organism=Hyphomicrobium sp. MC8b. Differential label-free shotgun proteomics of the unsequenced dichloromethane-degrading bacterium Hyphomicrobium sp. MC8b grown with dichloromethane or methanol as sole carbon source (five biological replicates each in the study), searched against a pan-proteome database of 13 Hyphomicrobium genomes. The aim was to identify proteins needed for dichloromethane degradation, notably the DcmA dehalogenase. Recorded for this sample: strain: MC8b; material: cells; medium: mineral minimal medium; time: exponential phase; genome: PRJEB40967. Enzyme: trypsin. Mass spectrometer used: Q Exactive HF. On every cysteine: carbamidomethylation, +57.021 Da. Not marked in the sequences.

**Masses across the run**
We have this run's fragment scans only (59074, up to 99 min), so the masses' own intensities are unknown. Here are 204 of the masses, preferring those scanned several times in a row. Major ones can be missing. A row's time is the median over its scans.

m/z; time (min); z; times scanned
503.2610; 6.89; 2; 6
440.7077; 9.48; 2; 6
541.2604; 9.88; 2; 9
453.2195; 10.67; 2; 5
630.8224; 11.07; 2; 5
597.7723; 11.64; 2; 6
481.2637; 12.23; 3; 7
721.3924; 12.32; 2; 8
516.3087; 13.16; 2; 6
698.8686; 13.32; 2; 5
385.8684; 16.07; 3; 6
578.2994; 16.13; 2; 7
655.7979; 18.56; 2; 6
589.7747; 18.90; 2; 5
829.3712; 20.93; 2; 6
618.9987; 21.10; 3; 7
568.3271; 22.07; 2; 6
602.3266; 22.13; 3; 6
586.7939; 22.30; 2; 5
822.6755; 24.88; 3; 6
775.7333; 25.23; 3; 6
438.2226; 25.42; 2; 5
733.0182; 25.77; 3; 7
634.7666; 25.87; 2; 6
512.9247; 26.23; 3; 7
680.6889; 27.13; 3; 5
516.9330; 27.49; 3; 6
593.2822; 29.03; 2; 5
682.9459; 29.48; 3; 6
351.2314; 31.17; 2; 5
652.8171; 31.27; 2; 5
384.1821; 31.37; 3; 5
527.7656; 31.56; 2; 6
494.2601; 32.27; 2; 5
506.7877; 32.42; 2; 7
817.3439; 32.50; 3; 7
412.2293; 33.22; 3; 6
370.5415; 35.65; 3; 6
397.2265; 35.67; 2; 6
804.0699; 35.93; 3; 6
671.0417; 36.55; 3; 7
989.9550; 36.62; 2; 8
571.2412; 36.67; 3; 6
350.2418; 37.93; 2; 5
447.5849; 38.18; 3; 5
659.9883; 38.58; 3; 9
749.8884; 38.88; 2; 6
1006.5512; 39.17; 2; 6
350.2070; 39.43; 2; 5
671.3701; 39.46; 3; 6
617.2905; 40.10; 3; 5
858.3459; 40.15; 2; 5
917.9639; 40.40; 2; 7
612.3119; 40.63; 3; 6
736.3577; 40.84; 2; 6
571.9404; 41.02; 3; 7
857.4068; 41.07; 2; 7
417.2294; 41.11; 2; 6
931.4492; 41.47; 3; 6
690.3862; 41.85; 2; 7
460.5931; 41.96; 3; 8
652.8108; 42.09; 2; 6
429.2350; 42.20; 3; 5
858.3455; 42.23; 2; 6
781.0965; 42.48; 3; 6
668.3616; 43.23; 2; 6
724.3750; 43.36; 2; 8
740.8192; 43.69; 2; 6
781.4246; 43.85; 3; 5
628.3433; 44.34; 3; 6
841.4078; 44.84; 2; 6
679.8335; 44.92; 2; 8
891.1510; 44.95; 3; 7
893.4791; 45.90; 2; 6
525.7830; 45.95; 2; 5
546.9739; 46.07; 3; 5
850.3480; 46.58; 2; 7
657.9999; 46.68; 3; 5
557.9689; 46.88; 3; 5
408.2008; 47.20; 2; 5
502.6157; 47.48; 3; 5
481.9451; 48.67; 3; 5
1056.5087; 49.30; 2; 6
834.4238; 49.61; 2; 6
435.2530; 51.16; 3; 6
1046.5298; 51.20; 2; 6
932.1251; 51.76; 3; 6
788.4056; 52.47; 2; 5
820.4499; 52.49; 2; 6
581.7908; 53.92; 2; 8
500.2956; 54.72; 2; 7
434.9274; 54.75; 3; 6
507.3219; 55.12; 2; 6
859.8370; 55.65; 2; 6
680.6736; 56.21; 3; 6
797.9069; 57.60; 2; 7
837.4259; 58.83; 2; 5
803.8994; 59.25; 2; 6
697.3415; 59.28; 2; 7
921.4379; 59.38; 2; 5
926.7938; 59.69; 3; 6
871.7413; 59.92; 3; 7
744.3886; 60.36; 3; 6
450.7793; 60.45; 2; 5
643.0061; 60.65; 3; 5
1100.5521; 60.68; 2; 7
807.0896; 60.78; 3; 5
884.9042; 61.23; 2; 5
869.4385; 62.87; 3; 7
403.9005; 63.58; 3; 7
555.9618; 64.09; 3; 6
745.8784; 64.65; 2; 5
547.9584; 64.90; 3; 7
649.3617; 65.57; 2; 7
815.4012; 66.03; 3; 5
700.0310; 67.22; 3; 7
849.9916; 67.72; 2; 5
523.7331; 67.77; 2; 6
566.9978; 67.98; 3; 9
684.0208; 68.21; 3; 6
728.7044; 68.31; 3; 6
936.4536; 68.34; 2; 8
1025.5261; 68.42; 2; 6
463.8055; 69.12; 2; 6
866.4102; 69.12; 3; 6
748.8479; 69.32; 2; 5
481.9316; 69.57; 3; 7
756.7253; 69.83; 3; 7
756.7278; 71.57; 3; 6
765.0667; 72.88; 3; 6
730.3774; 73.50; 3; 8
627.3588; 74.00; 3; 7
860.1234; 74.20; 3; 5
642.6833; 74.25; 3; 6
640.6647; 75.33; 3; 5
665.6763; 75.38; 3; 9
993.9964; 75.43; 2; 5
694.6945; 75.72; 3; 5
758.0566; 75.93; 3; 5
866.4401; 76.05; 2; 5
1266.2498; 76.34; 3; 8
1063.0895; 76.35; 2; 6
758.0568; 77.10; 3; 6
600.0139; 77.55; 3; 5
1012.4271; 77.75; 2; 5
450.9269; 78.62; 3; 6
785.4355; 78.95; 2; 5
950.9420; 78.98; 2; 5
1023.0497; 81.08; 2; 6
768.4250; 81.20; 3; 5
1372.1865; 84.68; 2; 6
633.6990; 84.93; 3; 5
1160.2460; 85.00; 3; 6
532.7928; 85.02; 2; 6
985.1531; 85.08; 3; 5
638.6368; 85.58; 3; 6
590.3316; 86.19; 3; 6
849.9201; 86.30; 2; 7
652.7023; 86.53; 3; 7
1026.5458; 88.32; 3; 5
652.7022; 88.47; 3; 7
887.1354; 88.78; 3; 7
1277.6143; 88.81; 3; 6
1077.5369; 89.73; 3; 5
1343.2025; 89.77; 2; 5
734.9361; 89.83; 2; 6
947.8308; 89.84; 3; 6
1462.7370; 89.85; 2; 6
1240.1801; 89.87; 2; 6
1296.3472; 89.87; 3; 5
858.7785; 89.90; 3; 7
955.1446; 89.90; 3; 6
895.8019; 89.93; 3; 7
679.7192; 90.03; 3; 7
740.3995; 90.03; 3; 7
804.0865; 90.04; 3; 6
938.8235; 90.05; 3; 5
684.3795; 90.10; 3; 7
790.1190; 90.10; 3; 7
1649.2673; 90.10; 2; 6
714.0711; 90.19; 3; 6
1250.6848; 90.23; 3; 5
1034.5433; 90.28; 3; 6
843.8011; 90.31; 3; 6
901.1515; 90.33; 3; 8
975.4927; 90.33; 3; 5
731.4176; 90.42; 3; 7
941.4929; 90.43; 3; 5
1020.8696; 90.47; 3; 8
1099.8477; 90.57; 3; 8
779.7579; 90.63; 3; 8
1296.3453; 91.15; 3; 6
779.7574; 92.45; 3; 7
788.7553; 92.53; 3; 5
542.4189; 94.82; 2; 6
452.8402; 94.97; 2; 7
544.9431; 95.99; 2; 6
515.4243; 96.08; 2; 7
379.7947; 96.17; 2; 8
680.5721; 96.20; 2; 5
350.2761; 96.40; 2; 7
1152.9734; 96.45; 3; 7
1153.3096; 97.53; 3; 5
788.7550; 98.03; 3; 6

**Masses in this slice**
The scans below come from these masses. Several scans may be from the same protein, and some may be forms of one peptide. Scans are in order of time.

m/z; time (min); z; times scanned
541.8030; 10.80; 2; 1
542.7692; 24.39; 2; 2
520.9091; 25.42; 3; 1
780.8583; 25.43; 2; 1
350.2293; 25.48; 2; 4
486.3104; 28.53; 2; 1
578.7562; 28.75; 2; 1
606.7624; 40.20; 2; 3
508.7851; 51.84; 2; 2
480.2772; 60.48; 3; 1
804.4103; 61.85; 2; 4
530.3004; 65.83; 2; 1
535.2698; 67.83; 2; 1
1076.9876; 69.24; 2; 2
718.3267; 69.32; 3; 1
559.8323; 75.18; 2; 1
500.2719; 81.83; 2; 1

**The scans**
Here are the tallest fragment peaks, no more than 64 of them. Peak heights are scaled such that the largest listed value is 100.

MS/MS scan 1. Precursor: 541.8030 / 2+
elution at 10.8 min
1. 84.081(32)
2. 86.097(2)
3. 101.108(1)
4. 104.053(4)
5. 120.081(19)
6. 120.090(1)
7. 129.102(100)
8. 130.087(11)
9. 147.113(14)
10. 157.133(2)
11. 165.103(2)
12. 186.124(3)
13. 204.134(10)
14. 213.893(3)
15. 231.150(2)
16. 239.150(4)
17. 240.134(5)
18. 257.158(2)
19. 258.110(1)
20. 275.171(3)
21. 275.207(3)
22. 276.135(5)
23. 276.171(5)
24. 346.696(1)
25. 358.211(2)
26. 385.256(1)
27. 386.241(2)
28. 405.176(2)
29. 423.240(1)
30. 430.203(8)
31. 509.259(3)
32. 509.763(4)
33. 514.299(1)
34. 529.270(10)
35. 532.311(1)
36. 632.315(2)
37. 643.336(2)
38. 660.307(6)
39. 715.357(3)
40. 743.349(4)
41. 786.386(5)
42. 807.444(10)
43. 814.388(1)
Sequences that fit:
1. FKFQEQKK (high)
Source protein: Translation initiation factor IF-3 (infC, A0A1I7MU86, Hyphomicrobium facile)
Annotated peaks:
1. 84.081(32) <immonium K-17>
2. 86.097(2) <unknown>
3. 101.108(1) <immonium K>
4. 104.053(4) <unknown>
5. 120.081(19) <immonium F>
6. 120.090(1) <unknown>
7. 129.102(100) <y1-18>
8. 130.087(11) <y1-17>
9. 147.113(14) <y1>
10. 157.133(2) <unknown>
11. 165.103(2) <unknown>
12. 186.124(3) <unknown>
13. 204.134(10) <unknown>
14. 213.893(3) <unknown>
15. 231.150(2) <unknown>
16. 239.150(4) <unknown>
17. 240.134(5) <unknown>
18. 257.158(2) <unknown>
19. 258.110(1) <unknown>
20. 275.171(3) <unknown>
21. 275.207(3) <y2>
22. 276.135(5) <unknown>
23. 276.171(5) <b2>
24. 346.696(1) <unknown>
25. 358.211(2) <unknown>
26. 385.256(1) <y3-18>
27. 386.241(2) <y3-17>
28. 405.176(2) <internal-FQE>
29. 423.240(1) <b3>
30. 430.203(8) <unknown>
31. 509.259(3) <unknown>
32. 509.763(4) <unknown>
33. 514.299(1) <y4-18>
34. 529.270(10) <unknown>
35. 532.311(1) <y4>
36. 632.315(2) <unknown>
37. 643.336(2) <y5-17>
38. 660.307(6) <unknown>
39. 715.357(3) <unknown>
40. 743.349(4) <unknown>
41. 786.386(5) <unknown>
42. 807.444(10) <y6>
43. 814.388(1) <unknown>

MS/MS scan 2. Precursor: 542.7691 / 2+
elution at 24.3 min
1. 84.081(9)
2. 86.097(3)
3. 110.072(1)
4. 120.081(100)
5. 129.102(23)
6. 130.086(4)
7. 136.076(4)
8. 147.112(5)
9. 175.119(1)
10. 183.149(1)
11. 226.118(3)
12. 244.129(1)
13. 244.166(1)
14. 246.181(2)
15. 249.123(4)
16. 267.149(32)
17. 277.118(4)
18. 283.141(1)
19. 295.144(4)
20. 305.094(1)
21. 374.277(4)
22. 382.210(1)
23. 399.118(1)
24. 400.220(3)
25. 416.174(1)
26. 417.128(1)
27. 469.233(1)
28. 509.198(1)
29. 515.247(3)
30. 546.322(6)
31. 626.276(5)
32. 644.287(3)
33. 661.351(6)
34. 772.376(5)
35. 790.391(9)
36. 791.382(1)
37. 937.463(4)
Sequences that fit:
1. FFEDGDKVK (very high)
Source protein: a variant or close relative of Translation initiation factor IF-3 (infC, A0A1I7MU86, Hyphomicrobium facile)
Annotated peaks:
1. 84.081(9) <immonium K-17>
2. 86.097(3) <unknown>
3. 110.072(1) <unknown>
4. 120.081(100) <immonium F>
5. 129.102(23) <y1-18>
6. 130.086(4) <y1-17>
7. 136.076(4) <unknown>
8. 147.112(5) <y1>
9. 175.119(1) <unknown>
10. 183.149(1) <unknown>
11. 226.118(3) <unknown>
12. 244.129(1) <internal-DK>
13. 244.166(1) <unknown>
14. 246.181(2) <y2>
15. 249.123(4) <internal-FE-28>
16. 267.149(32) <a2>
17. 277.118(4) <internal-FE>
18. 283.141(1) <unknown>
19. 295.144(4) <b2>
20. 305.094(1) <unknown>
21. 374.277(4) <y3>
22. 382.210(1) <unknown>
23. 399.118(1) <unknown>
24. 400.220(3) <internal-GDKV>
25. 416.174(1) <internal-DGDK>
26. 417.128(1) <internal-EDGD>
27. 469.233(1) <y8^2>
28. 509.198(1) <unknown>
29. 515.247(3) <unknown>
30. 546.322(6) <y5>
31. 626.276(5) <unknown>
32. 644.287(3) <unknown>
33. 661.351(6) <y6>
34. 772.376(5) <y7-18>
35. 790.391(9) <y7>
36. 791.382(1) <unknown>
37. 937.463(4) <y8>

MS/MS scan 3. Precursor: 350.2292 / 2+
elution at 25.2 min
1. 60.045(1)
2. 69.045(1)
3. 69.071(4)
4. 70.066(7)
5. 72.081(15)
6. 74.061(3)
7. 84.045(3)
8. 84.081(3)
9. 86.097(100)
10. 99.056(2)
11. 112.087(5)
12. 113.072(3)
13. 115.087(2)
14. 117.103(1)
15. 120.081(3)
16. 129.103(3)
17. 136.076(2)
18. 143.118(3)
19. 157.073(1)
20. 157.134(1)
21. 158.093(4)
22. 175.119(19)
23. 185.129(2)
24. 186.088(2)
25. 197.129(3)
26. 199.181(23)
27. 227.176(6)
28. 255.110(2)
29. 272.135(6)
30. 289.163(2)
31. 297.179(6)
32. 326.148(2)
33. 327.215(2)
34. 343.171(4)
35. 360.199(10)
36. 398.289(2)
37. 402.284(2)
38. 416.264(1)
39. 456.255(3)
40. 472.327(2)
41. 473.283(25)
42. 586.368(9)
Sequences that fit:
1. IILAGGR (very high)
Source protein: Hydrophobe/amphiphile efflux-1 (HAE1) family protein (SAMN04488557_2892, A0A1I7NQE5, Hyphomicrobium facile)
Annotated peaks:
1. 60.045(1) <unknown>
2. 69.045(1) <unknown>
3. 69.071(4) <unknown>
4. 70.066(7) <unknown>
5. 72.081(15) <unknown>
6. 74.061(3) <unknown>
7. 84.045(3) <unknown>
8. 84.081(3) <unknown>
9. 86.097(100) <immonium L/I>
10. 99.056(2) <unknown>
11. 112.087(5) <immonium R-17>
12. 113.072(3) <unknown>
13. 115.087(2) <unknown>
14. 117.103(1) <unknown>
15. 120.081(3) <unknown>
16. 129.103(3) <unknown>
17. 136.076(2) <unknown>
18. 143.118(3) <unknown>
19. 157.073(1) <unknown>
20. 157.134(1) <internal-LA-28>
21. 158.093(4) <y1-17>
22. 175.119(19) <y1>
23. 185.129(2) <internal-LA>
24. 186.088(2) <internal-AGG>
25. 197.129(3) <unknown>
26. 199.181(23) <a2>
27. 227.176(6) <b2>
28. 255.110(2) <unknown>
29. 272.135(6) <y3-17>
30. 289.163(2) <y3>
31. 297.179(6) <unknown>
32. 326.148(2) <unknown>
33. 327.215(2) <unknown>
34. 343.171(4) <y4-17>
35. 360.199(10) <y4>
36. 398.289(2) <unknown>
37. 402.284(2) <unknown>
38. 416.264(1) <unknown>
39. 456.255(3) <y5-17>
40. 472.327(2) <unknown>
41. 473.283(25) <y5>
42. 586.368(9) <y6>

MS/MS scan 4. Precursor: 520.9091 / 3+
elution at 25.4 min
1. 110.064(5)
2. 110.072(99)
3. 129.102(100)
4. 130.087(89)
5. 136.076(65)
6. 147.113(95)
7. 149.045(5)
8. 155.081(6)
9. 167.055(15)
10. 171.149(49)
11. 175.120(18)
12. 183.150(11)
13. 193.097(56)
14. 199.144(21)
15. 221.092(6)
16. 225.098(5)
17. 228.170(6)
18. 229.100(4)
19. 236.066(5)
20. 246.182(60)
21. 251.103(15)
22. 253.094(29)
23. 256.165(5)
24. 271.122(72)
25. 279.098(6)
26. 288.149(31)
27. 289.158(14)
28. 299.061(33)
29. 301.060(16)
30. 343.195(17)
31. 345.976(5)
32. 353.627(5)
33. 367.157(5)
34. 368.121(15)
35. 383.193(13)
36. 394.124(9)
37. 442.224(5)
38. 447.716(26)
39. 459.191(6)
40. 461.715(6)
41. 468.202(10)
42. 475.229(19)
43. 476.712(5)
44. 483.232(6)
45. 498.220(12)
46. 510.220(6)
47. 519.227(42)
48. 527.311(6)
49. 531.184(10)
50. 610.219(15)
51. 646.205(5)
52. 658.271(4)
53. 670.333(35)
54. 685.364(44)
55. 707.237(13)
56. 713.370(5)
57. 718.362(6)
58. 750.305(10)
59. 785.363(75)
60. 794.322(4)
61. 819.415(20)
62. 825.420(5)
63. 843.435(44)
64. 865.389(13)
Sequences that fit:
1. MRPGIDDHDYDVK (very high)
Source protein: Translation initiation factor IF-3 (infC, A0A1I7MU86, Hyphomicrobium facile)
Annotated peaks:
1. 110.064(5) <unknown>
2. 110.072(99) <immonium H>
3. 129.102(100) <y1-18>
4. 130.087(89) <y1-17>
5. 136.076(65) <immonium Y>
6. 147.113(95) <y1>
7. 149.045(5) <unknown>
8. 155.081(6) <internal-PG>
9. 167.055(15) <unknown>
10. 171.149(49) <unknown>
11. 175.120(18) <unknown>
12. 183.150(11) <unknown>
13. 193.097(56) <unknown>
14. 199.144(21) <unknown>
15. 221.092(6) <unknown>
16. 225.098(5) <internal-DH-28>
17. 228.170(6) <y2-18>
18. 229.100(4) <unknown>
19. 236.066(5) <unknown>
20. 246.182(60) <y2>
21. 251.103(15) <internal-DY-28>
22. 253.094(29) <internal-DH>
23. 256.165(5) <unknown>
24. 271.122(72) <b2-17>
25. 279.098(6) <internal-DY>
26. 288.149(31) <b2>
27. 289.158(14) <unknown>
28. 299.061(33) <unknown>
29. 301.060(16) <unknown>
30. 343.195(17) <y3-18>
31. 345.976(5) <unknown>
32. 353.627(5) <unknown>
33. 367.157(5) <unknown>
34. 368.121(15) <internal-DDH>
35. 383.193(13) <internal-PGID>
36. 394.124(9) <internal-DYD>
37. 442.224(5) <b4>
38. 447.716(26) <unknown>
39. 459.191(6) <unknown>
40. 461.715(6) <b8^2>
41. 468.202(10) <unknown>
42. 475.229(19) <unknown>
43. 476.712(5) <unknown>
44. 483.232(6) <unknown>
45. 498.220(12) <internal-PGIDD>
46. 510.220(6) <b9-18^2>
47. 519.227(42) <b9^2>
48. 527.311(6) <unknown>
49. 531.184(10) <internal-DHDY>
50. 610.219(15) <unknown>
51. 646.205(5) <unknown>
52. 658.271(4) <b11^2>
53. 670.333(35) <b6>
54. 685.364(44) <unknown>
55. 707.237(13) <unknown>
56. 713.370(5) <unknown>
57. 718.362(6) <unknown>
58. 750.305(10) <unknown>
59. 785.363(75) <b7>
60. 794.322(4) <unknown>
61. 819.415(20) <unknown>
62. 825.420(5) <unknown>
63. 843.435(44) <unknown>
64. 865.389(13) <unknown>

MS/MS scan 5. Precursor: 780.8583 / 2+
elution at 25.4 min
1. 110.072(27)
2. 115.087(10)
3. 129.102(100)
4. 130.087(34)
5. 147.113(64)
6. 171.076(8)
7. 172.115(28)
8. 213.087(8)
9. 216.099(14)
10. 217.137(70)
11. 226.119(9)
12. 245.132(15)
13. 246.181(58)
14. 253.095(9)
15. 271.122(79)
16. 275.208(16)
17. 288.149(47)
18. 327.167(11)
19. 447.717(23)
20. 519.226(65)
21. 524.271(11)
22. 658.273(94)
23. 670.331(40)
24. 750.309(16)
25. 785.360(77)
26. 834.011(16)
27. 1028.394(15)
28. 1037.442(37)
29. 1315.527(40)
Same neutral mass as scan 4, in a different charge state and at about the same time. The peaks in common include scan 4's b2, b6, b7, b9^2, b11^2, y1 and y2.
Sequences that fit:
1. MRPGIDDHDYDVK (very high)
Source protein: Translation initiation factor IF-3 (infC, A0A1I7MU86, Hyphomicrobium facile)
Annotated peaks:
1. 110.072(27) <immonium H>
2. 115.087(10) <unknown>
3. 129.102(100) <y1-18>
4. 130.087(34) <y1-17>
5. 147.113(64) <y1>
6. 171.076(8) <unknown>
7. 172.115(28) <unknown>
8. 213.087(8) <unknown>
9. 216.099(14) <unknown>
10. 217.137(70) <unknown>
11. 226.119(9) <unknown>
12. 245.132(15) <unknown>
13. 246.181(58) <y2>
14. 253.095(9) <internal-DH>
15. 271.122(79) <b2-17>
16. 275.208(16) <unknown>
17. 288.149(47) <b2>
18. 327.167(11) <unknown>
19. 447.717(23) <unknown>
20. 519.226(65) <b9^2>
21. 524.271(11) <y4>
22. 658.273(94) <b11^2>
23. 670.331(40) <b6>
24. 750.309(16) <unknown>
25. 785.360(77) <b7>
26. 834.011(16) <unknown>
27. 1028.394(15) <unknown>
28. 1037.442(37) <b9>
29. 1315.527(40) <b11>

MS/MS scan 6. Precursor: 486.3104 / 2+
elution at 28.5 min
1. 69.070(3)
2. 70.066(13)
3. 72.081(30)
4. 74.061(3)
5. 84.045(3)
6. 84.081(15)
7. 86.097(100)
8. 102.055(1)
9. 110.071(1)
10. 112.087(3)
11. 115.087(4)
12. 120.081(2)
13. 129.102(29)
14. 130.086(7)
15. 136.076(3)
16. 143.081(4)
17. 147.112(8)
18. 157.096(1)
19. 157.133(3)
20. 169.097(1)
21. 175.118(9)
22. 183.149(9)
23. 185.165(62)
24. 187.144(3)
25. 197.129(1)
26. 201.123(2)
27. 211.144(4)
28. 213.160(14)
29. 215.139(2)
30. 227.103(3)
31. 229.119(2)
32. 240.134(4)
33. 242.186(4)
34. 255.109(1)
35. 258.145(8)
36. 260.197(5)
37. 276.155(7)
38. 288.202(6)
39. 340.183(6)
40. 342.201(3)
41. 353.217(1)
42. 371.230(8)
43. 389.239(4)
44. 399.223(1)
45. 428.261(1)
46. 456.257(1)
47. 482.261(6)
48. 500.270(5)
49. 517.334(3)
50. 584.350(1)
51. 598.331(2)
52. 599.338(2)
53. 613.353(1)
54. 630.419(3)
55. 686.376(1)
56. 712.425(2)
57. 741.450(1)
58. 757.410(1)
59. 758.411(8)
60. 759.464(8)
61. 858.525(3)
Sequences that fit:
1. IVELKEIK (very high)
Source protein: Translation initiation factor IF-3 (infC, A0A1I7MU86, Hyphomicrobium facile)
Annotated peaks:
1. 69.070(3) <unknown>
2. 70.066(13) <unknown>
3. 72.081(30) <immonium V>
4. 74.061(3) <unknown>
5. 84.045(3) <immonium E-18>
6. 84.081(15) <immonium K-17>
7. 86.097(100) <immonium L/I>
8. 102.055(1) <immonium E>
9. 110.071(1) <unknown>
10. 112.087(3) <unknown>
11. 115.087(4) <unknown>
12. 120.081(2) <unknown>
13. 129.102(29) <y1-18>
14. 130.086(7) <y1-17>
15. 136.076(3) <unknown>
16. 143.081(4) <unknown>
17. 147.112(8) <y1>
18. 157.096(1) <unknown>
19. 157.133(3) <unknown>
20. 169.097(1) <unknown>
21. 175.118(9) <unknown>
22. 183.149(9) <unknown>
23. 185.165(62) <a2>
24. 187.144(3) <unknown>
25. 197.129(1) <unknown>
26. 201.123(2) <internal-VE-28>
27. 211.144(4) <unknown>
28. 213.160(14) <b2>
29. 215.139(2) <unknown>
30. 227.103(3) <unknown>
31. 229.119(2) <internal-VE>
32. 240.134(4) <internal-KE-18>
33. 242.186(4) <y2-18>
34. 255.109(1) <unknown>
35. 258.145(8) <internal-KE>
36. 260.197(5) <y2>
37. 276.155(7) <unknown>
38. 288.202(6) <unknown>
39. 340.183(6) <unknown>
40. 342.201(3) <b3>
41. 353.217(1) <unknown>
42. 371.230(8) <y3-18>
43. 389.239(4) <y3>
44. 399.223(1) <unknown>
45. 428.261(1) <unknown>
46. 456.257(1) <unknown>
47. 482.261(6) <unknown>
48. 500.270(5) <internal-ELKE>
49. 517.334(3) <y4>
50. 584.350(1) <unknown>
51. 598.331(2) <unknown>
52. 599.338(2) <unknown>
53. 613.353(1) <unknown>
54. 630.419(3) <y5>
55. 686.376(1) <unknown>
56. 712.425(2) <b6>
57. 741.450(1) <y6-18>
58. 757.410(1) <unknown>
59. 758.411(8) <unknown>
60. 759.464(8) <y6>
61. 858.525(3) <y7>

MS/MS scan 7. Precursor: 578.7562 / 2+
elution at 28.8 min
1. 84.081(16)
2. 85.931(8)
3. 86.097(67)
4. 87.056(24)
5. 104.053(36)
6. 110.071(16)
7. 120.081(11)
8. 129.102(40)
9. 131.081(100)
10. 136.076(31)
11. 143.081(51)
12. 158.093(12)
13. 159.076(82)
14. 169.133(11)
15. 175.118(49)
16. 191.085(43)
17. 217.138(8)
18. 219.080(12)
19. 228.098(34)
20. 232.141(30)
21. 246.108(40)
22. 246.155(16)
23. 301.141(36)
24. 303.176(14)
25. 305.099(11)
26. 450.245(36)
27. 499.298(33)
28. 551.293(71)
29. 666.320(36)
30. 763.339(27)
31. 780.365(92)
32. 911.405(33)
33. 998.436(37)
Sequences that fit:
1. SASMNDTFAGR (very high)
Source protein: MxaC protein (SAMN04488557_2200, A0A1I7NHE6, Hyphomicrobium facile)
Annotated peaks:
1. 84.081(16) <unknown>
2. 85.931(8) <unknown>
3. 86.097(67) <unknown>
4. 87.056(24) <immonium N>
5. 104.053(36) <immonium M>
6. 110.071(16) <unknown>
7. 120.081(11) <immonium F>
8. 129.102(40) <unknown>
9. 131.081(100) <a2>
10. 136.076(31) <unknown>
11. 143.081(51) <unknown>
12. 158.093(12) <y1-17>
13. 159.076(82) <b2>
14. 169.133(11) <unknown>
15. 175.118(49) <y1>
16. 191.085(43) <internal-SM-28>
17. 217.138(8) <unknown>
18. 219.080(12) <internal-SM>
19. 228.098(34) <b3-18>
20. 232.141(30) <y2>
21. 246.108(40) <b3>
22. 246.155(16) <unknown>
23. 301.141(36) <unknown>
24. 303.176(14) <y3>
25. 305.099(11) <unknown>
26. 450.245(36) <y4>
27. 499.298(33) <unknown>
28. 551.293(71) <y5>
29. 666.320(36) <y6>
30. 763.339(27) <y7-17>
31. 780.365(92) <y7>
32. 911.405(33) <y8>
33. 998.436(37) <y9>

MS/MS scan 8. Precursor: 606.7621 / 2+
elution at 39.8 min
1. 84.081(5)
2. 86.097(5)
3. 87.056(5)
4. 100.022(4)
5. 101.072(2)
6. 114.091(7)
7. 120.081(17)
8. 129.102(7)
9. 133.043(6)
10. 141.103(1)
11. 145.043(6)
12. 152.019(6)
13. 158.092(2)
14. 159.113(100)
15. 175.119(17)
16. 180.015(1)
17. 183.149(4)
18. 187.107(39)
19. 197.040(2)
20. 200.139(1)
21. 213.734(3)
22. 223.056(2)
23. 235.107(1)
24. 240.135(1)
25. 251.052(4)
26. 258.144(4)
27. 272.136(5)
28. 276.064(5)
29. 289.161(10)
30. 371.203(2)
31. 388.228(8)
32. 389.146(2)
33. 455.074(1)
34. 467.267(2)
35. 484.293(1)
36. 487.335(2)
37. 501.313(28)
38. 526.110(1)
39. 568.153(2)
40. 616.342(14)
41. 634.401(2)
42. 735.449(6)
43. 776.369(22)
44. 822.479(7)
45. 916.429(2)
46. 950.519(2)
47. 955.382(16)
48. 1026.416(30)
Sequences that fit: not identified

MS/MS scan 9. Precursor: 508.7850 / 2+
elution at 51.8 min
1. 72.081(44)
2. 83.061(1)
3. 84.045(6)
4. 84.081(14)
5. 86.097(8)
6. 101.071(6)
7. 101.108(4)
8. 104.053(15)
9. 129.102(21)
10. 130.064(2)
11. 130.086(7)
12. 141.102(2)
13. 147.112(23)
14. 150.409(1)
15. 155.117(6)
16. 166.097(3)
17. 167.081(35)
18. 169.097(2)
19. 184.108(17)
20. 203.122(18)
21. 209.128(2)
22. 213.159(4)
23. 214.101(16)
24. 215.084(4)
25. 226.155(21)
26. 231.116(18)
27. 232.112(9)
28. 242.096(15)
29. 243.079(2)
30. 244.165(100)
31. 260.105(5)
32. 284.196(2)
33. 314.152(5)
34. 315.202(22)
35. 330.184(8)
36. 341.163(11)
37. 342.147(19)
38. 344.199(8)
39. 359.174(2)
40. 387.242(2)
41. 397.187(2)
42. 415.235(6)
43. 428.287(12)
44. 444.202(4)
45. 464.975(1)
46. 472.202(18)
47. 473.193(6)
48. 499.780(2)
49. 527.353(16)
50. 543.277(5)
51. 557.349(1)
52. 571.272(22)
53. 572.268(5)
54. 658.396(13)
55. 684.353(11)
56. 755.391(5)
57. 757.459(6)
Sequences that fit:
1. QMVMVLAPK (very high)
Source protein: Translation initiation factor IF-3 (infC, A0A1I7MU86, Hyphomicrobium facile)
Annotated peaks:
1. 72.081(44) <immonium V>
2. 83.061(1) <unknown>
3. 84.045(6) <immonium Q-17>
4. 84.081(14) <immonium K-17>
5. 86.097(8) <immonium L/I>
6. 101.071(6) <a1>
7. 101.108(4) <immonium K>
8. 104.053(15) <immonium M>
9. 129.102(21) <y1-18>
10. 130.064(2) <unknown>
11. 130.086(7) <y1-17>
12. 141.102(2) <internal-AP-28>
13. 147.112(23) <y1>
14. 150.409(1) <unknown>
15. 155.117(6) <unknown>
16. 166.097(3) <unknown>
17. 167.081(35) <unknown>
18. 169.097(2) <internal-AP>
19. 184.108(17) <unknown>
20. 203.122(18) <internal-MV-28>
21. 209.128(2) <unknown>
22. 213.159(4) <internal-VL>
23. 214.101(16) <unknown>
24. 215.084(4) <unknown>
25. 226.155(21) <y2-18>
26. 231.116(18) <internal-MV>
27. 232.112(9) <a2>
28. 242.096(15) <b2-18>
29. 243.079(2) <b2-17>
30. 244.165(100) <y2>
31. 260.105(5) <b2>
32. 284.196(2) <internal-VLA>
33. 314.152(5) <unknown>
34. 315.202(22) <y3>
35. 330.184(8) <internal-VMV>
36. 341.163(11) <b3-18>
37. 342.147(19) <b3-17>
38. 344.199(8) <internal-MVL>
39. 359.174(2) <b3>
40. 387.242(2) <unknown>
41. 397.187(2) <unknown>
42. 415.235(6) <internal-MVLA>
43. 428.287(12) <y4>
44. 444.202(4) <unknown>
45. 464.975(1) <unknown>
46. 472.202(18) <b4-18>
47. 473.193(6) <unknown>
48. 499.780(2) <parent-18^2>
49. 527.353(16) <y5>
50. 543.277(5) <unknown>
51. 557.349(1) <unknown>
52. 571.272(22) <b5-18>
53. 572.268(5) <unknown>
54. 658.396(13) <y6>
55. 684.353(11) <b6-18>
56. 755.391(5) <b7-18>
57. 757.459(6) <y7>

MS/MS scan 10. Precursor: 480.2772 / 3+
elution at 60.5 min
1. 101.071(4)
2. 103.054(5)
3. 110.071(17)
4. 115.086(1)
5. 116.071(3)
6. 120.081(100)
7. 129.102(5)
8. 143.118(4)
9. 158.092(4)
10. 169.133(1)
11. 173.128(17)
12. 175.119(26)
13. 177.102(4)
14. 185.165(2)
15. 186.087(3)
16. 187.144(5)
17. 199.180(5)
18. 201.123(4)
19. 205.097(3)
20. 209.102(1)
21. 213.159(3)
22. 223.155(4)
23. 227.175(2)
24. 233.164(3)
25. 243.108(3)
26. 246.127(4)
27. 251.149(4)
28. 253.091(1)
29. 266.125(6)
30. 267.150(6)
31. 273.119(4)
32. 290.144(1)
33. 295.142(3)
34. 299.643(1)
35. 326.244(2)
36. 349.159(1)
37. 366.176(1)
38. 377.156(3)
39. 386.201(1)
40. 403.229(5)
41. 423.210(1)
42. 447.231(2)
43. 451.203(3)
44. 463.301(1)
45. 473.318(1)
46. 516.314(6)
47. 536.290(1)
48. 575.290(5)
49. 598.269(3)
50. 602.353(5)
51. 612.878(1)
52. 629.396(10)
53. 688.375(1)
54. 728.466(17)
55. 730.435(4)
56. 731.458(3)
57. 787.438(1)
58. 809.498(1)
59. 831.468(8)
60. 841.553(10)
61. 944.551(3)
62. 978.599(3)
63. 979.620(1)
Sequences that fit:
1. FGQGAHIVLLIDR (very high)
Source protein: MxaC protein (SAMN04488557_2200, A0A1I7NHE6, Hyphomicrobium facile)
Annotated peaks:
1. 101.071(4) <immonium Q>
2. 103.054(5) <unknown>
3. 110.071(17) <immonium H>
4. 115.086(1) <unknown>
5. 116.071(3) <unknown>
6. 120.081(100) <immonium F>
7. 129.102(5) <unknown>
8. 143.118(4) <unknown>
9. 158.092(4) <y1-17>
10. 169.133(1) <unknown>
11. 173.128(17) <unknown>
12. 175.119(26) <y1>
13. 177.102(4) <a2>
14. 185.165(2) <internal-IV-28>
15. 186.087(3) <internal-GQ>
16. 187.144(5) <unknown>
17. 199.180(5) <internal-LL-28>
18. 201.123(4) <unknown>
19. 205.097(3) <b2>
20. 209.102(1) <internal-AH>
21. 213.159(3) <internal-IV>
22. 223.155(4) <internal-HI-28>
23. 227.175(2) <internal-LL>
24. 233.164(3) <unknown>
25. 243.108(3) <internal-GQG>
26. 246.127(4) <unknown>
27. 251.149(4) <internal-HI>
28. 253.091(1) <unknown>
29. 266.125(6) <internal-GAH>
30. 267.150(6) <unknown>
31. 273.119(4) <y2-17>
32. 290.144(1) <y2>
33. 295.142(3) <unknown>
34. 299.643(1) <b6^2>
35. 326.244(2) <internal-IVL>
36. 349.159(1) <unknown>
37. 366.176(1) <unknown>
38. 377.156(3) <unknown>
39. 386.201(1) <y3-17>
40. 403.229(5) <y3>
41. 423.210(1) <unknown>
42. 447.231(2) <unknown>
43. 451.203(3) <unknown>
44. 463.301(1) <internal-HIVL>
45. 473.318(1) <unknown>
46. 516.314(6) <y4>
47. 536.290(1) <unknown>
48. 575.290(5) <unknown>
49. 598.269(3) <b6>
50. 602.353(5) <unknown>
51. 612.878(1) <unknown>
52. 629.396(10) <y5>
53. 688.375(1) <unknown>
54. 728.466(17) <y6>
55. 730.435(4) <unknown>
56. 731.458(3) <unknown>
57. 787.438(1) <unknown>
58. 809.498(1) <unknown>
59. 831.468(8) <unknown>
60. 841.553(10) <y7>
61. 944.551(3) <unknown>
62. 978.599(3) <y8>
63. 979.620(1) <unknown>

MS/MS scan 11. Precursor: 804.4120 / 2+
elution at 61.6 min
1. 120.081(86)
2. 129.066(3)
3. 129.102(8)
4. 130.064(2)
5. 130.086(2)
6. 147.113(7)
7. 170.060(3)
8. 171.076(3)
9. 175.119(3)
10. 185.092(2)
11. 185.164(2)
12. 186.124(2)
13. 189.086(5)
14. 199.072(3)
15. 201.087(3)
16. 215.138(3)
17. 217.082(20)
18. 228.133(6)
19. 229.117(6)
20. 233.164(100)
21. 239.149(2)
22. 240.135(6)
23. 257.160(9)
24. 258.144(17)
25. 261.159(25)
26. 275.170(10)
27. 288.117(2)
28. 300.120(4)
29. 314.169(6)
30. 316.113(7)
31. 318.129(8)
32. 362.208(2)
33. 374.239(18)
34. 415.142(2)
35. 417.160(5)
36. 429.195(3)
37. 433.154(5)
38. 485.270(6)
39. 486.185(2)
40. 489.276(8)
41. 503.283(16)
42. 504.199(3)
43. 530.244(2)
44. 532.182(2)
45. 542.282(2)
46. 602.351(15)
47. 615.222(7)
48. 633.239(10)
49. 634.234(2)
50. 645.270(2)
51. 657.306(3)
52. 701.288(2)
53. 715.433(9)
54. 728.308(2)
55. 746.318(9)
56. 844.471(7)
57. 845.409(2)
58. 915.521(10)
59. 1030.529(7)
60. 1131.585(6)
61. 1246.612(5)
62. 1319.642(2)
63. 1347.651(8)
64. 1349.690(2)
Sequences that fit: no confident match

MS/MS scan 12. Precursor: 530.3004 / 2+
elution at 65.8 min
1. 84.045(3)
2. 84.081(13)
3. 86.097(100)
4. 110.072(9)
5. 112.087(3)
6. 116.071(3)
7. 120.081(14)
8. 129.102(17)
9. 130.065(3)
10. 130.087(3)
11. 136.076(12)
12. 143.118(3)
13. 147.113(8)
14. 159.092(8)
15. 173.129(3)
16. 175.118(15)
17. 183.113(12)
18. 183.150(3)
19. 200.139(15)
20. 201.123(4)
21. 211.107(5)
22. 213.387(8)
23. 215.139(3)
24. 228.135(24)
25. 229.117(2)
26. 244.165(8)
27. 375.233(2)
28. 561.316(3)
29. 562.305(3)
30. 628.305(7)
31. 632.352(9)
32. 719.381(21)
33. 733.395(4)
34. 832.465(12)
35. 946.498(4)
Sequences that fit:
1. INISAWSIR (very high)
Source protein: a variant or close relative of Hydrophobe/amphiphile efflux-1 (HAE1) family protein (SAMN04488557_2892, A0A1I7NQE5, Hyphomicrobium facile)
Annotated peaks:
1. 84.045(3) <unknown>
2. 84.081(13) <unknown>
3. 86.097(100) <immonium L/I>
4. 110.072(9) <unknown>
5. 112.087(3) <immonium R-17>
6. 116.071(3) <unknown>
7. 120.081(14) <unknown>
8. 129.102(17) <unknown>
9. 130.065(3) <unknown>
10. 130.087(3) <unknown>
11. 136.076(12) <unknown>
12. 143.118(3) <unknown>
13. 147.113(8) <unknown>
14. 159.092(8) <immonium W>
15. 173.129(3) <internal-IS-28>
16. 175.118(15) <y1>
17. 183.113(12) <internal-IS-18>
18. 183.150(3) <unknown>
19. 200.139(15) <a2>
20. 201.123(4) <internal-IS>
21. 211.107(5) <b2-17>
22. 213.387(8) <unknown>
23. 215.139(3) <unknown>
24. 228.135(24) <b2>
25. 229.117(2) <unknown>
26. 244.165(8) <unknown>
27. 375.233(2) <y3>
28. 561.316(3) <y4>
29. 562.305(3) <unknown>
30. 628.305(7) <unknown>
31. 632.352(9) <y5>
32. 719.381(21) <y6>
33. 733.395(4) <unknown>
34. 832.465(12) <y7>
35. 946.498(4) <y8>

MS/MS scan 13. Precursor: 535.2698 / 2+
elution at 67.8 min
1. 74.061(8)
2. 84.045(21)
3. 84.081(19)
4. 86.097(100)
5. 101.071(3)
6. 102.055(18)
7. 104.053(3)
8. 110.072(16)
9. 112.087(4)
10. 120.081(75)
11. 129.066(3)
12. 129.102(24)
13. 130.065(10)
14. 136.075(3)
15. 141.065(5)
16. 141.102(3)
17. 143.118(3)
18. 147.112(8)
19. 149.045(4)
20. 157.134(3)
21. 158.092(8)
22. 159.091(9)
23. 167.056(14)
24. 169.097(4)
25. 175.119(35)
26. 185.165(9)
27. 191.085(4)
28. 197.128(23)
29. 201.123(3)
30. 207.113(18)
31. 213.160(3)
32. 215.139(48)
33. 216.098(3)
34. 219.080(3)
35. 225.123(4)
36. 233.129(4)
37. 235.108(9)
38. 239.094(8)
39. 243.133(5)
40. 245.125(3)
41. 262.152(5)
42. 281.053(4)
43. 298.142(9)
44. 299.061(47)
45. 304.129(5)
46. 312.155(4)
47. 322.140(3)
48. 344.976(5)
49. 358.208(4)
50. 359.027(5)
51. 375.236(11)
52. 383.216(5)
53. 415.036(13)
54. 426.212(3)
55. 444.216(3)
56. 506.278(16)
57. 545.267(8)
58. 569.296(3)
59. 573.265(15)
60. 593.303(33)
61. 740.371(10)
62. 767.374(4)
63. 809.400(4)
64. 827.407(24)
Sequences that fit:
1. ELSFSMLSR (very high)
Source protein: Hydrophobe/amphiphile efflux-1 (HAE1) family protein (SAMN04488557_2892, A0A1I7NQE5, Hyphomicrobium facile)
Annotated peaks:
1. 74.061(8) <unknown>
2. 84.045(21) <immonium E-18>
3. 84.081(19) <unknown>
4. 86.097(100) <immonium L/I>
5. 101.071(3) <unknown>
6. 102.055(18) <a1>
7. 104.053(3) <immonium M>
8. 110.072(16) <unknown>
9. 112.087(4) <immonium R-17>
10. 120.081(75) <immonium F>
11. 129.066(3) <unknown>
12. 129.102(24) <unknown>
13. 130.065(10) <unknown>
14. 136.075(3) <unknown>
15. 141.065(5) <unknown>
16. 141.102(3) <unknown>
17. 143.118(3) <unknown>
18. 147.112(8) <unknown>
19. 149.045(4) <unknown>
20. 157.134(3) <unknown>
21. 158.092(8) <y1-17>
22. 159.091(9) <unknown>
23. 167.056(14) <unknown>
24. 169.097(4) <unknown>
25. 175.119(35) <y1>
26. 185.165(9) <unknown>
27. 191.085(4) <internal-SM-28>
28. 197.128(23) <unknown>
29. 201.123(3) <internal-LS>
30. 207.113(18) <internal-SF-28>
31. 213.160(3) <unknown>
32. 215.139(48) <a2>
33. 216.098(3) <unknown>
34. 219.080(3) <internal-SM>
35. 225.123(4) <b2-18>
36. 233.129(4) <unknown>
37. 235.108(9) <internal-SF>
38. 239.094(8) <unknown>
39. 243.133(5) <b2>
40. 245.125(3) <y2-17>
41. 262.152(5) <y2>
42. 281.053(4) <unknown>
43. 298.142(9) <unknown>
44. 299.061(47) <unknown>
45. 304.129(5) <internal-SFS-18>
46. 312.155(4) <b3-18>
47. 322.140(3) <internal-SFS>
48. 344.976(5) <unknown>
49. 358.208(4) <y3-17>
50. 359.027(5) <unknown>
51. 375.236(11) <y3>
52. 383.216(5) <unknown>
53. 415.036(13) <unknown>
54. 426.212(3) <unknown>
55. 444.216(3) <unknown>
56. 506.278(16) <y4>
57. 545.267(8) <unknown>
58. 569.296(3) <unknown>
59. 573.265(15) <unknown>
60. 593.303(33) <y5>
61. 740.371(10) <y6>
62. 767.374(4) <unknown>
63. 809.400(4) <y7-18>
64. 827.407(24) <y7>

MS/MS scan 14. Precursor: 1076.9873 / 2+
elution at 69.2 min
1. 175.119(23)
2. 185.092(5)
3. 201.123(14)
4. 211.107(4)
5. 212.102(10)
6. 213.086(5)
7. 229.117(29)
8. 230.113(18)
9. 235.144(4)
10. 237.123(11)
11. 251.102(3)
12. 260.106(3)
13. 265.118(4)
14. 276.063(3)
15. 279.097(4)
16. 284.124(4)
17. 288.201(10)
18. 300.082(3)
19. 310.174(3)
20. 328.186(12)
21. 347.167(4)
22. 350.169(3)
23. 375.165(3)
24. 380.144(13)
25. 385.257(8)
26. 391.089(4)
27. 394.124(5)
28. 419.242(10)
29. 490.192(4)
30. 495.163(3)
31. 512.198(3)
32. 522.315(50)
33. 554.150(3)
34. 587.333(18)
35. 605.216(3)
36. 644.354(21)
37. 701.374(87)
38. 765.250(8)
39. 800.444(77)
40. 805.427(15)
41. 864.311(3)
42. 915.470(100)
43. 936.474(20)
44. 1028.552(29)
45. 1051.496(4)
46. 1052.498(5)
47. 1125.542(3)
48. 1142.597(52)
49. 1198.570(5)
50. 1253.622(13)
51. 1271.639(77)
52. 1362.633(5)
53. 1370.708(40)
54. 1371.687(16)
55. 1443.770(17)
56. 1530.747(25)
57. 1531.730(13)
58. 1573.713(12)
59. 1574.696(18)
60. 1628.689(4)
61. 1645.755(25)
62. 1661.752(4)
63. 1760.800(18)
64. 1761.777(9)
Sequences that fit:
1. GASYEDCVENIDVGGPAMIR (very high)
Annotated peaks:
1. 175.119(23) <y1>
2. 185.092(5) <unknown>
3. 201.123(14) <internal-VE-28>
4. 211.107(4) <internal-VE-18>
5. 212.102(10) <internal-GGP>
6. 213.086(5) <unknown>
7. 229.117(29) <internal-VE>
8. 230.113(18) <unknown>
9. 235.144(4) <unknown>
10. 237.123(11) <unknown>
11. 251.102(3) <internal-SY>
12. 260.106(3) <internal-CV>
13. 265.118(4) <unknown>
14. 276.063(3) <internal-DC>
15. 279.097(4) <unknown>
16. 284.124(4) <unknown>
17. 288.201(10) <y2>
18. 300.082(3) <unknown>
19. 310.174(3) <unknown>
20. 328.186(12) <internal-IDV>
21. 347.167(4) <unknown>
22. 350.169(3) <unknown>
23. 375.165(3) <unknown>
24. 380.144(13) <internal-SYE>
25. 385.257(8) <unknown>
26. 391.089(4) <unknown>
27. 394.124(5) <unknown>
28. 419.242(10) <y3>
29. 490.192(4) <b5-18>
30. 495.163(3) <unknown>
31. 512.198(3) <unknown>
32. 522.315(50) <unknown>
33. 554.150(3) <unknown>
34. 587.333(18) <y5>
35. 605.216(3) <b6-18>
36. 644.354(21) <y6>
37. 701.374(87) <y7>
38. 765.250(8) <b7-18>
39. 800.444(77) <y8>
40. 805.427(15) <unknown>
41. 864.311(3) <b8-18>
42. 915.470(100) <y9>
43. 936.474(20) <unknown>
44. 1028.552(29) <y10>
45. 1051.496(4) <unknown>
46. 1052.498(5) <unknown>
47. 1125.542(3) <unknown>
48. 1142.597(52) <y11>
49. 1198.570(5) <unknown>
50. 1253.622(13) <y12-18>
51. 1271.639(77) <y12>
52. 1362.633(5) <unknown>
53. 1370.708(40) <y13>
54. 1371.687(16) <unknown>
55. 1443.770(17) <unknown>
56. 1530.747(25) <y14>
57. 1531.730(13) <unknown>
58. 1573.713(12) <unknown>
59. 1574.696(18) <unknown>
60. 1628.689(4) <unknown>
61. 1645.755(25) <y15>
62. 1661.752(4) <unknown>
63. 1760.800(18) <unknown>
64. 1761.777(9) <unknown>

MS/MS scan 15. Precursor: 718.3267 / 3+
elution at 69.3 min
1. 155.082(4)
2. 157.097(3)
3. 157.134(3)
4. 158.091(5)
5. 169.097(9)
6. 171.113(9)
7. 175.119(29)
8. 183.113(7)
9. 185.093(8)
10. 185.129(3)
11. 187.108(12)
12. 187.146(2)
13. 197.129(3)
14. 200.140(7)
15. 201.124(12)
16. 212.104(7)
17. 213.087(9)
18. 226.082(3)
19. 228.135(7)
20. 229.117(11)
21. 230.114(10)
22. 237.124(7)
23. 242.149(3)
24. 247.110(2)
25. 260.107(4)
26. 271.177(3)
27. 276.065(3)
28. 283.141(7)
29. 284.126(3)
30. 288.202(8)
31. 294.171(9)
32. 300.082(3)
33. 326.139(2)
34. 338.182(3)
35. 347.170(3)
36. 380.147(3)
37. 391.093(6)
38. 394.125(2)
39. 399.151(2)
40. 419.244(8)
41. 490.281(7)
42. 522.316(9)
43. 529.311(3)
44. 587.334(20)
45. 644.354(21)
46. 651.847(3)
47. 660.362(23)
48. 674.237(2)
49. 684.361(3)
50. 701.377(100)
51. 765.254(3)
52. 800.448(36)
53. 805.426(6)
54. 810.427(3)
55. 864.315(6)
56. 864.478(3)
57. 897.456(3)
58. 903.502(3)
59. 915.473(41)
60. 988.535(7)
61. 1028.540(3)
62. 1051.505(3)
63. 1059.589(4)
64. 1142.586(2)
The same neutral mass as scan 14, in a different charge state and at about the same time. Recurring here: scan 14's y2, y3, y5, y6, y7, y8, y9 and y11.
Sequences that fit:
1. GASYEDCVENIDVGGPAMIR (very high)
Annotated peaks:
1. 155.082(4) <internal-GP>
2. 157.097(3) <internal-VG>
3. 157.134(3) <unknown>
4. 158.091(5) <y1-17>
5. 169.097(9) <internal-PA>
6. 171.113(9) <unknown>
7. 175.119(29) <y1>
8. 183.113(7) <unknown>
9. 185.093(8) <unknown>
10. 185.129(3) <unknown>
11. 187.108(12) <unknown>
12. 187.146(2) <unknown>
13. 197.129(3) <unknown>
14. 200.140(7) <internal-NI-28>
15. 201.124(12) <internal-VE-28>
16. 212.104(7) <internal-GGP>
17. 213.087(9) <unknown>
18. 226.082(3) <unknown>
19. 228.135(7) <internal-NI>
20. 229.117(11) <internal-VE>
21. 230.114(10) <unknown>
22. 237.124(7) <unknown>
23. 242.149(3) <unknown>
24. 247.110(2) <unknown>
25. 260.107(4) <internal-CV>
26. 271.177(3) <y2-17>
27. 276.065(3) <internal-DC>
28. 283.141(7) <internal-GGPA>
29. 284.126(3) <unknown>
30. 288.202(8) <y2>
31. 294.171(9) <y5^2>
32. 300.082(3) <unknown>
33. 326.139(2) <unknown>
34. 338.182(3) <unknown>
35. 347.170(3) <unknown>
36. 380.147(3) <internal-SYE>
37. 391.093(6) <unknown>
38. 394.125(2) <unknown>
39. 399.151(2) <unknown>
40. 419.244(8) <y3>
41. 490.281(7) <y4>
42. 522.316(9) <unknown>
43. 529.311(3) <unknown>
44. 587.334(20) <y5>
45. 644.354(21) <y6>
46. 651.847(3) <unknown>
47. 660.362(23) <unknown>
48. 674.237(2) <unknown>
49. 684.361(3) <unknown>
50. 701.377(100) <y7>
51. 765.254(3) <b7-18>
52. 800.448(36) <y8>
53. 805.426(6) <unknown>
54. 810.427(3) <unknown>
55. 864.315(6) <b8-18>
56. 864.478(3) <unknown>
57. 897.456(3) <y9-18>
58. 903.502(3) <unknown>
59. 915.473(41) <y9>
60. 988.535(7) <unknown>
61. 1028.540(3) <unknown>
62. 1051.505(3) <unknown>
63. 1059.589(4) <unknown>
64. 1142.586(2) <y11>

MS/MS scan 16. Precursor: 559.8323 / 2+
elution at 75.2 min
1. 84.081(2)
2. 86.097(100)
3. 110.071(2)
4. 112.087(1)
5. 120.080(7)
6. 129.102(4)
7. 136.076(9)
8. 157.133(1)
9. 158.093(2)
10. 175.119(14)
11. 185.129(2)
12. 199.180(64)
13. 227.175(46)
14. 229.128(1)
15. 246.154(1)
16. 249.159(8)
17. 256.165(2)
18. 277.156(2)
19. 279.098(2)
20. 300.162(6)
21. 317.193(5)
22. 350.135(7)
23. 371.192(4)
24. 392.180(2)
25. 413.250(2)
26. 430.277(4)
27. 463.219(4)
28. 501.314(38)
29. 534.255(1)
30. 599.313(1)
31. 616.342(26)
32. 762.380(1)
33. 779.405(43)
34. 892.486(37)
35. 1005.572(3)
Sequences that fit: not identified

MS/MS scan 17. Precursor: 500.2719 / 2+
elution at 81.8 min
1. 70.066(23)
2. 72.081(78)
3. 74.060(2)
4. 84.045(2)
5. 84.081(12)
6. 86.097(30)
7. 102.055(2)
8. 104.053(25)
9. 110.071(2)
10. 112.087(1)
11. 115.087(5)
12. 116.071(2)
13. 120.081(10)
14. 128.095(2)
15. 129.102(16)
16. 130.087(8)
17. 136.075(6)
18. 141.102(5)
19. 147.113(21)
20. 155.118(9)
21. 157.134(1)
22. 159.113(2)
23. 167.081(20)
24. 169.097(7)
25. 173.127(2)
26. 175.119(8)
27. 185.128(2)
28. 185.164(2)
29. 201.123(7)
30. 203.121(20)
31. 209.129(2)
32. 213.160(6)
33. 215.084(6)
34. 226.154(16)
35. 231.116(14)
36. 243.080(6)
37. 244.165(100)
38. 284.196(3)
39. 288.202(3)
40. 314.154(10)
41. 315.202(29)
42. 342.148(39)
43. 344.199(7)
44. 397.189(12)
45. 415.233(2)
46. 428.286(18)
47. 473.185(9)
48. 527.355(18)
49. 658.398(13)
Compared with scan 9, the neutral mass is about 17.03 Da lighter. The peaks in common include scan 9's y1, y2, y3, y4, y5 and y6. Shifted by that mass: that scan's b2 to 243.080, b3 to 342.148.
Sequences that fit:
1. (-17.03)-QMVMVLAPK (very high)
Source protein: Translation initiation factor IF-3 (infC, A0A1I7MU86, Hyphomicrobium facile)
Annotated peaks:
1. 70.066(23) <immonium P>
2. 72.081(78) <immonium V>
3. 74.060(2) <unknown>
4. 84.045(2) <a1>
5. 84.081(12) <immonium K-17>
6. 86.097(30) <immonium L/I>
7. 102.055(2) <unknown>
8. 104.053(25) <immonium M>
9. 110.071(2) <unknown>
10. 112.087(1) <unknown>
11. 115.087(5) <unknown>
12. 116.071(2) <unknown>
13. 120.081(10) <unknown>
14. 128.095(2) <unknown>
15. 129.102(16) <y1-18>
16. 130.087(8) <y1-17>
17. 136.075(6) <unknown>
18. 141.102(5) <internal-AP-28>
19. 147.113(21) <y1>
20. 155.118(9) <unknown>
21. 157.134(1) <internal-LA-28>
22. 159.113(2) <unknown>
23. 167.081(20) <unknown>
24. 169.097(7) <internal-AP>
25. 173.127(2) <unknown>
26. 175.119(8) <unknown>
27. 185.128(2) <internal-LA>
28. 185.164(2) <internal-VL-28>
29. 201.123(7) <unknown>
30. 203.121(20) <internal-MV-28>
31. 209.129(2) <unknown>
32. 213.160(6) <internal-VL>
33. 215.084(6) <a2>
34. 226.154(16) <y2-18>
35. 231.116(14) <internal-MV>
36. 243.080(6) <b2>
37. 244.165(100) <y2>
38. 284.196(3) <internal-VLA>
39. 288.202(3) <unknown>
40. 314.154(10) <a3>
41. 315.202(29) <y3>
42. 342.148(39) <b3>
43. 344.199(7) <internal-MVL>
44. 397.189(12) <unknown>
45. 415.233(2) <unknown>
46. 428.286(18) <y4>
47. 473.185(9) <b4>
48. 527.355(18) <y5>
49. 658.398(13) <y6>

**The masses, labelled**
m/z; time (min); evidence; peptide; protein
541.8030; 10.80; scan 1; FKFQEQKK; infC
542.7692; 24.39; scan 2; FFEDGDKVK; a variant or close relative of infC
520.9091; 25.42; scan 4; MRPGIDDHDYDVK; infC
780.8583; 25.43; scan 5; MRPGIDDHDYDVK; infC
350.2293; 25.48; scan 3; IILAGGR; Hydrophobe/amphiphile efflux-1 (HAE1) family protein (A0A1I7NQE5)
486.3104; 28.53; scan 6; IVELKEIK; infC
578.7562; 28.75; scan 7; SASMNDTFAGR; MxaC protein (A0A1I7NHE6)
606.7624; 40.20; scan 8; unassigned; -
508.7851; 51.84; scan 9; QMVMVLAPK; infC
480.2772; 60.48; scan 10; FGQGAHIVLLIDR; MxaC protein (A0A1I7NHE6)
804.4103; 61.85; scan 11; unassigned; -
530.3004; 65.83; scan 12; INISAWSIR; a variant or close relative of Hydrophobe/amphiphile efflux-1 (HAE1) family protein (A0A1I7NQE5)
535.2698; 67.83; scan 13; ELSFSMLSR; Hydrophobe/amphiphile efflux-1 (HAE1) family protein (A0A1I7NQE5)
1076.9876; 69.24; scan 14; GASYEDCVENIDVGGPAMIR; -
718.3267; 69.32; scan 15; GASYEDCVENIDVGGPAMIR; -
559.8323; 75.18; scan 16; unassigned; -
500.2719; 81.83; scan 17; (-17.03)-QMVMVLAPK; infC

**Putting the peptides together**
- Scans 1, 2, 4, 5, 6, 9 and 17: 5 peptides of Translation initiation factor IF-3 (infC, A0A1I7MU86, Hyphomicrobium facile) or of its close relatives.
- Scans 3, 12 and 13: 3 peptides of Hydrophobe/amphiphile efflux-1 (HAE1) family protein (SAMN04488557_2892, A0A1I7NQE5, Hyphomicrobium facile) or of its close relatives.
- Scans 7 and 10: 2 peptides of MxaC protein (SAMN04488557_2200, A0A1I7NHE6, Hyphomicrobium facile). These scans cover residues 76-99 of its 333 residues.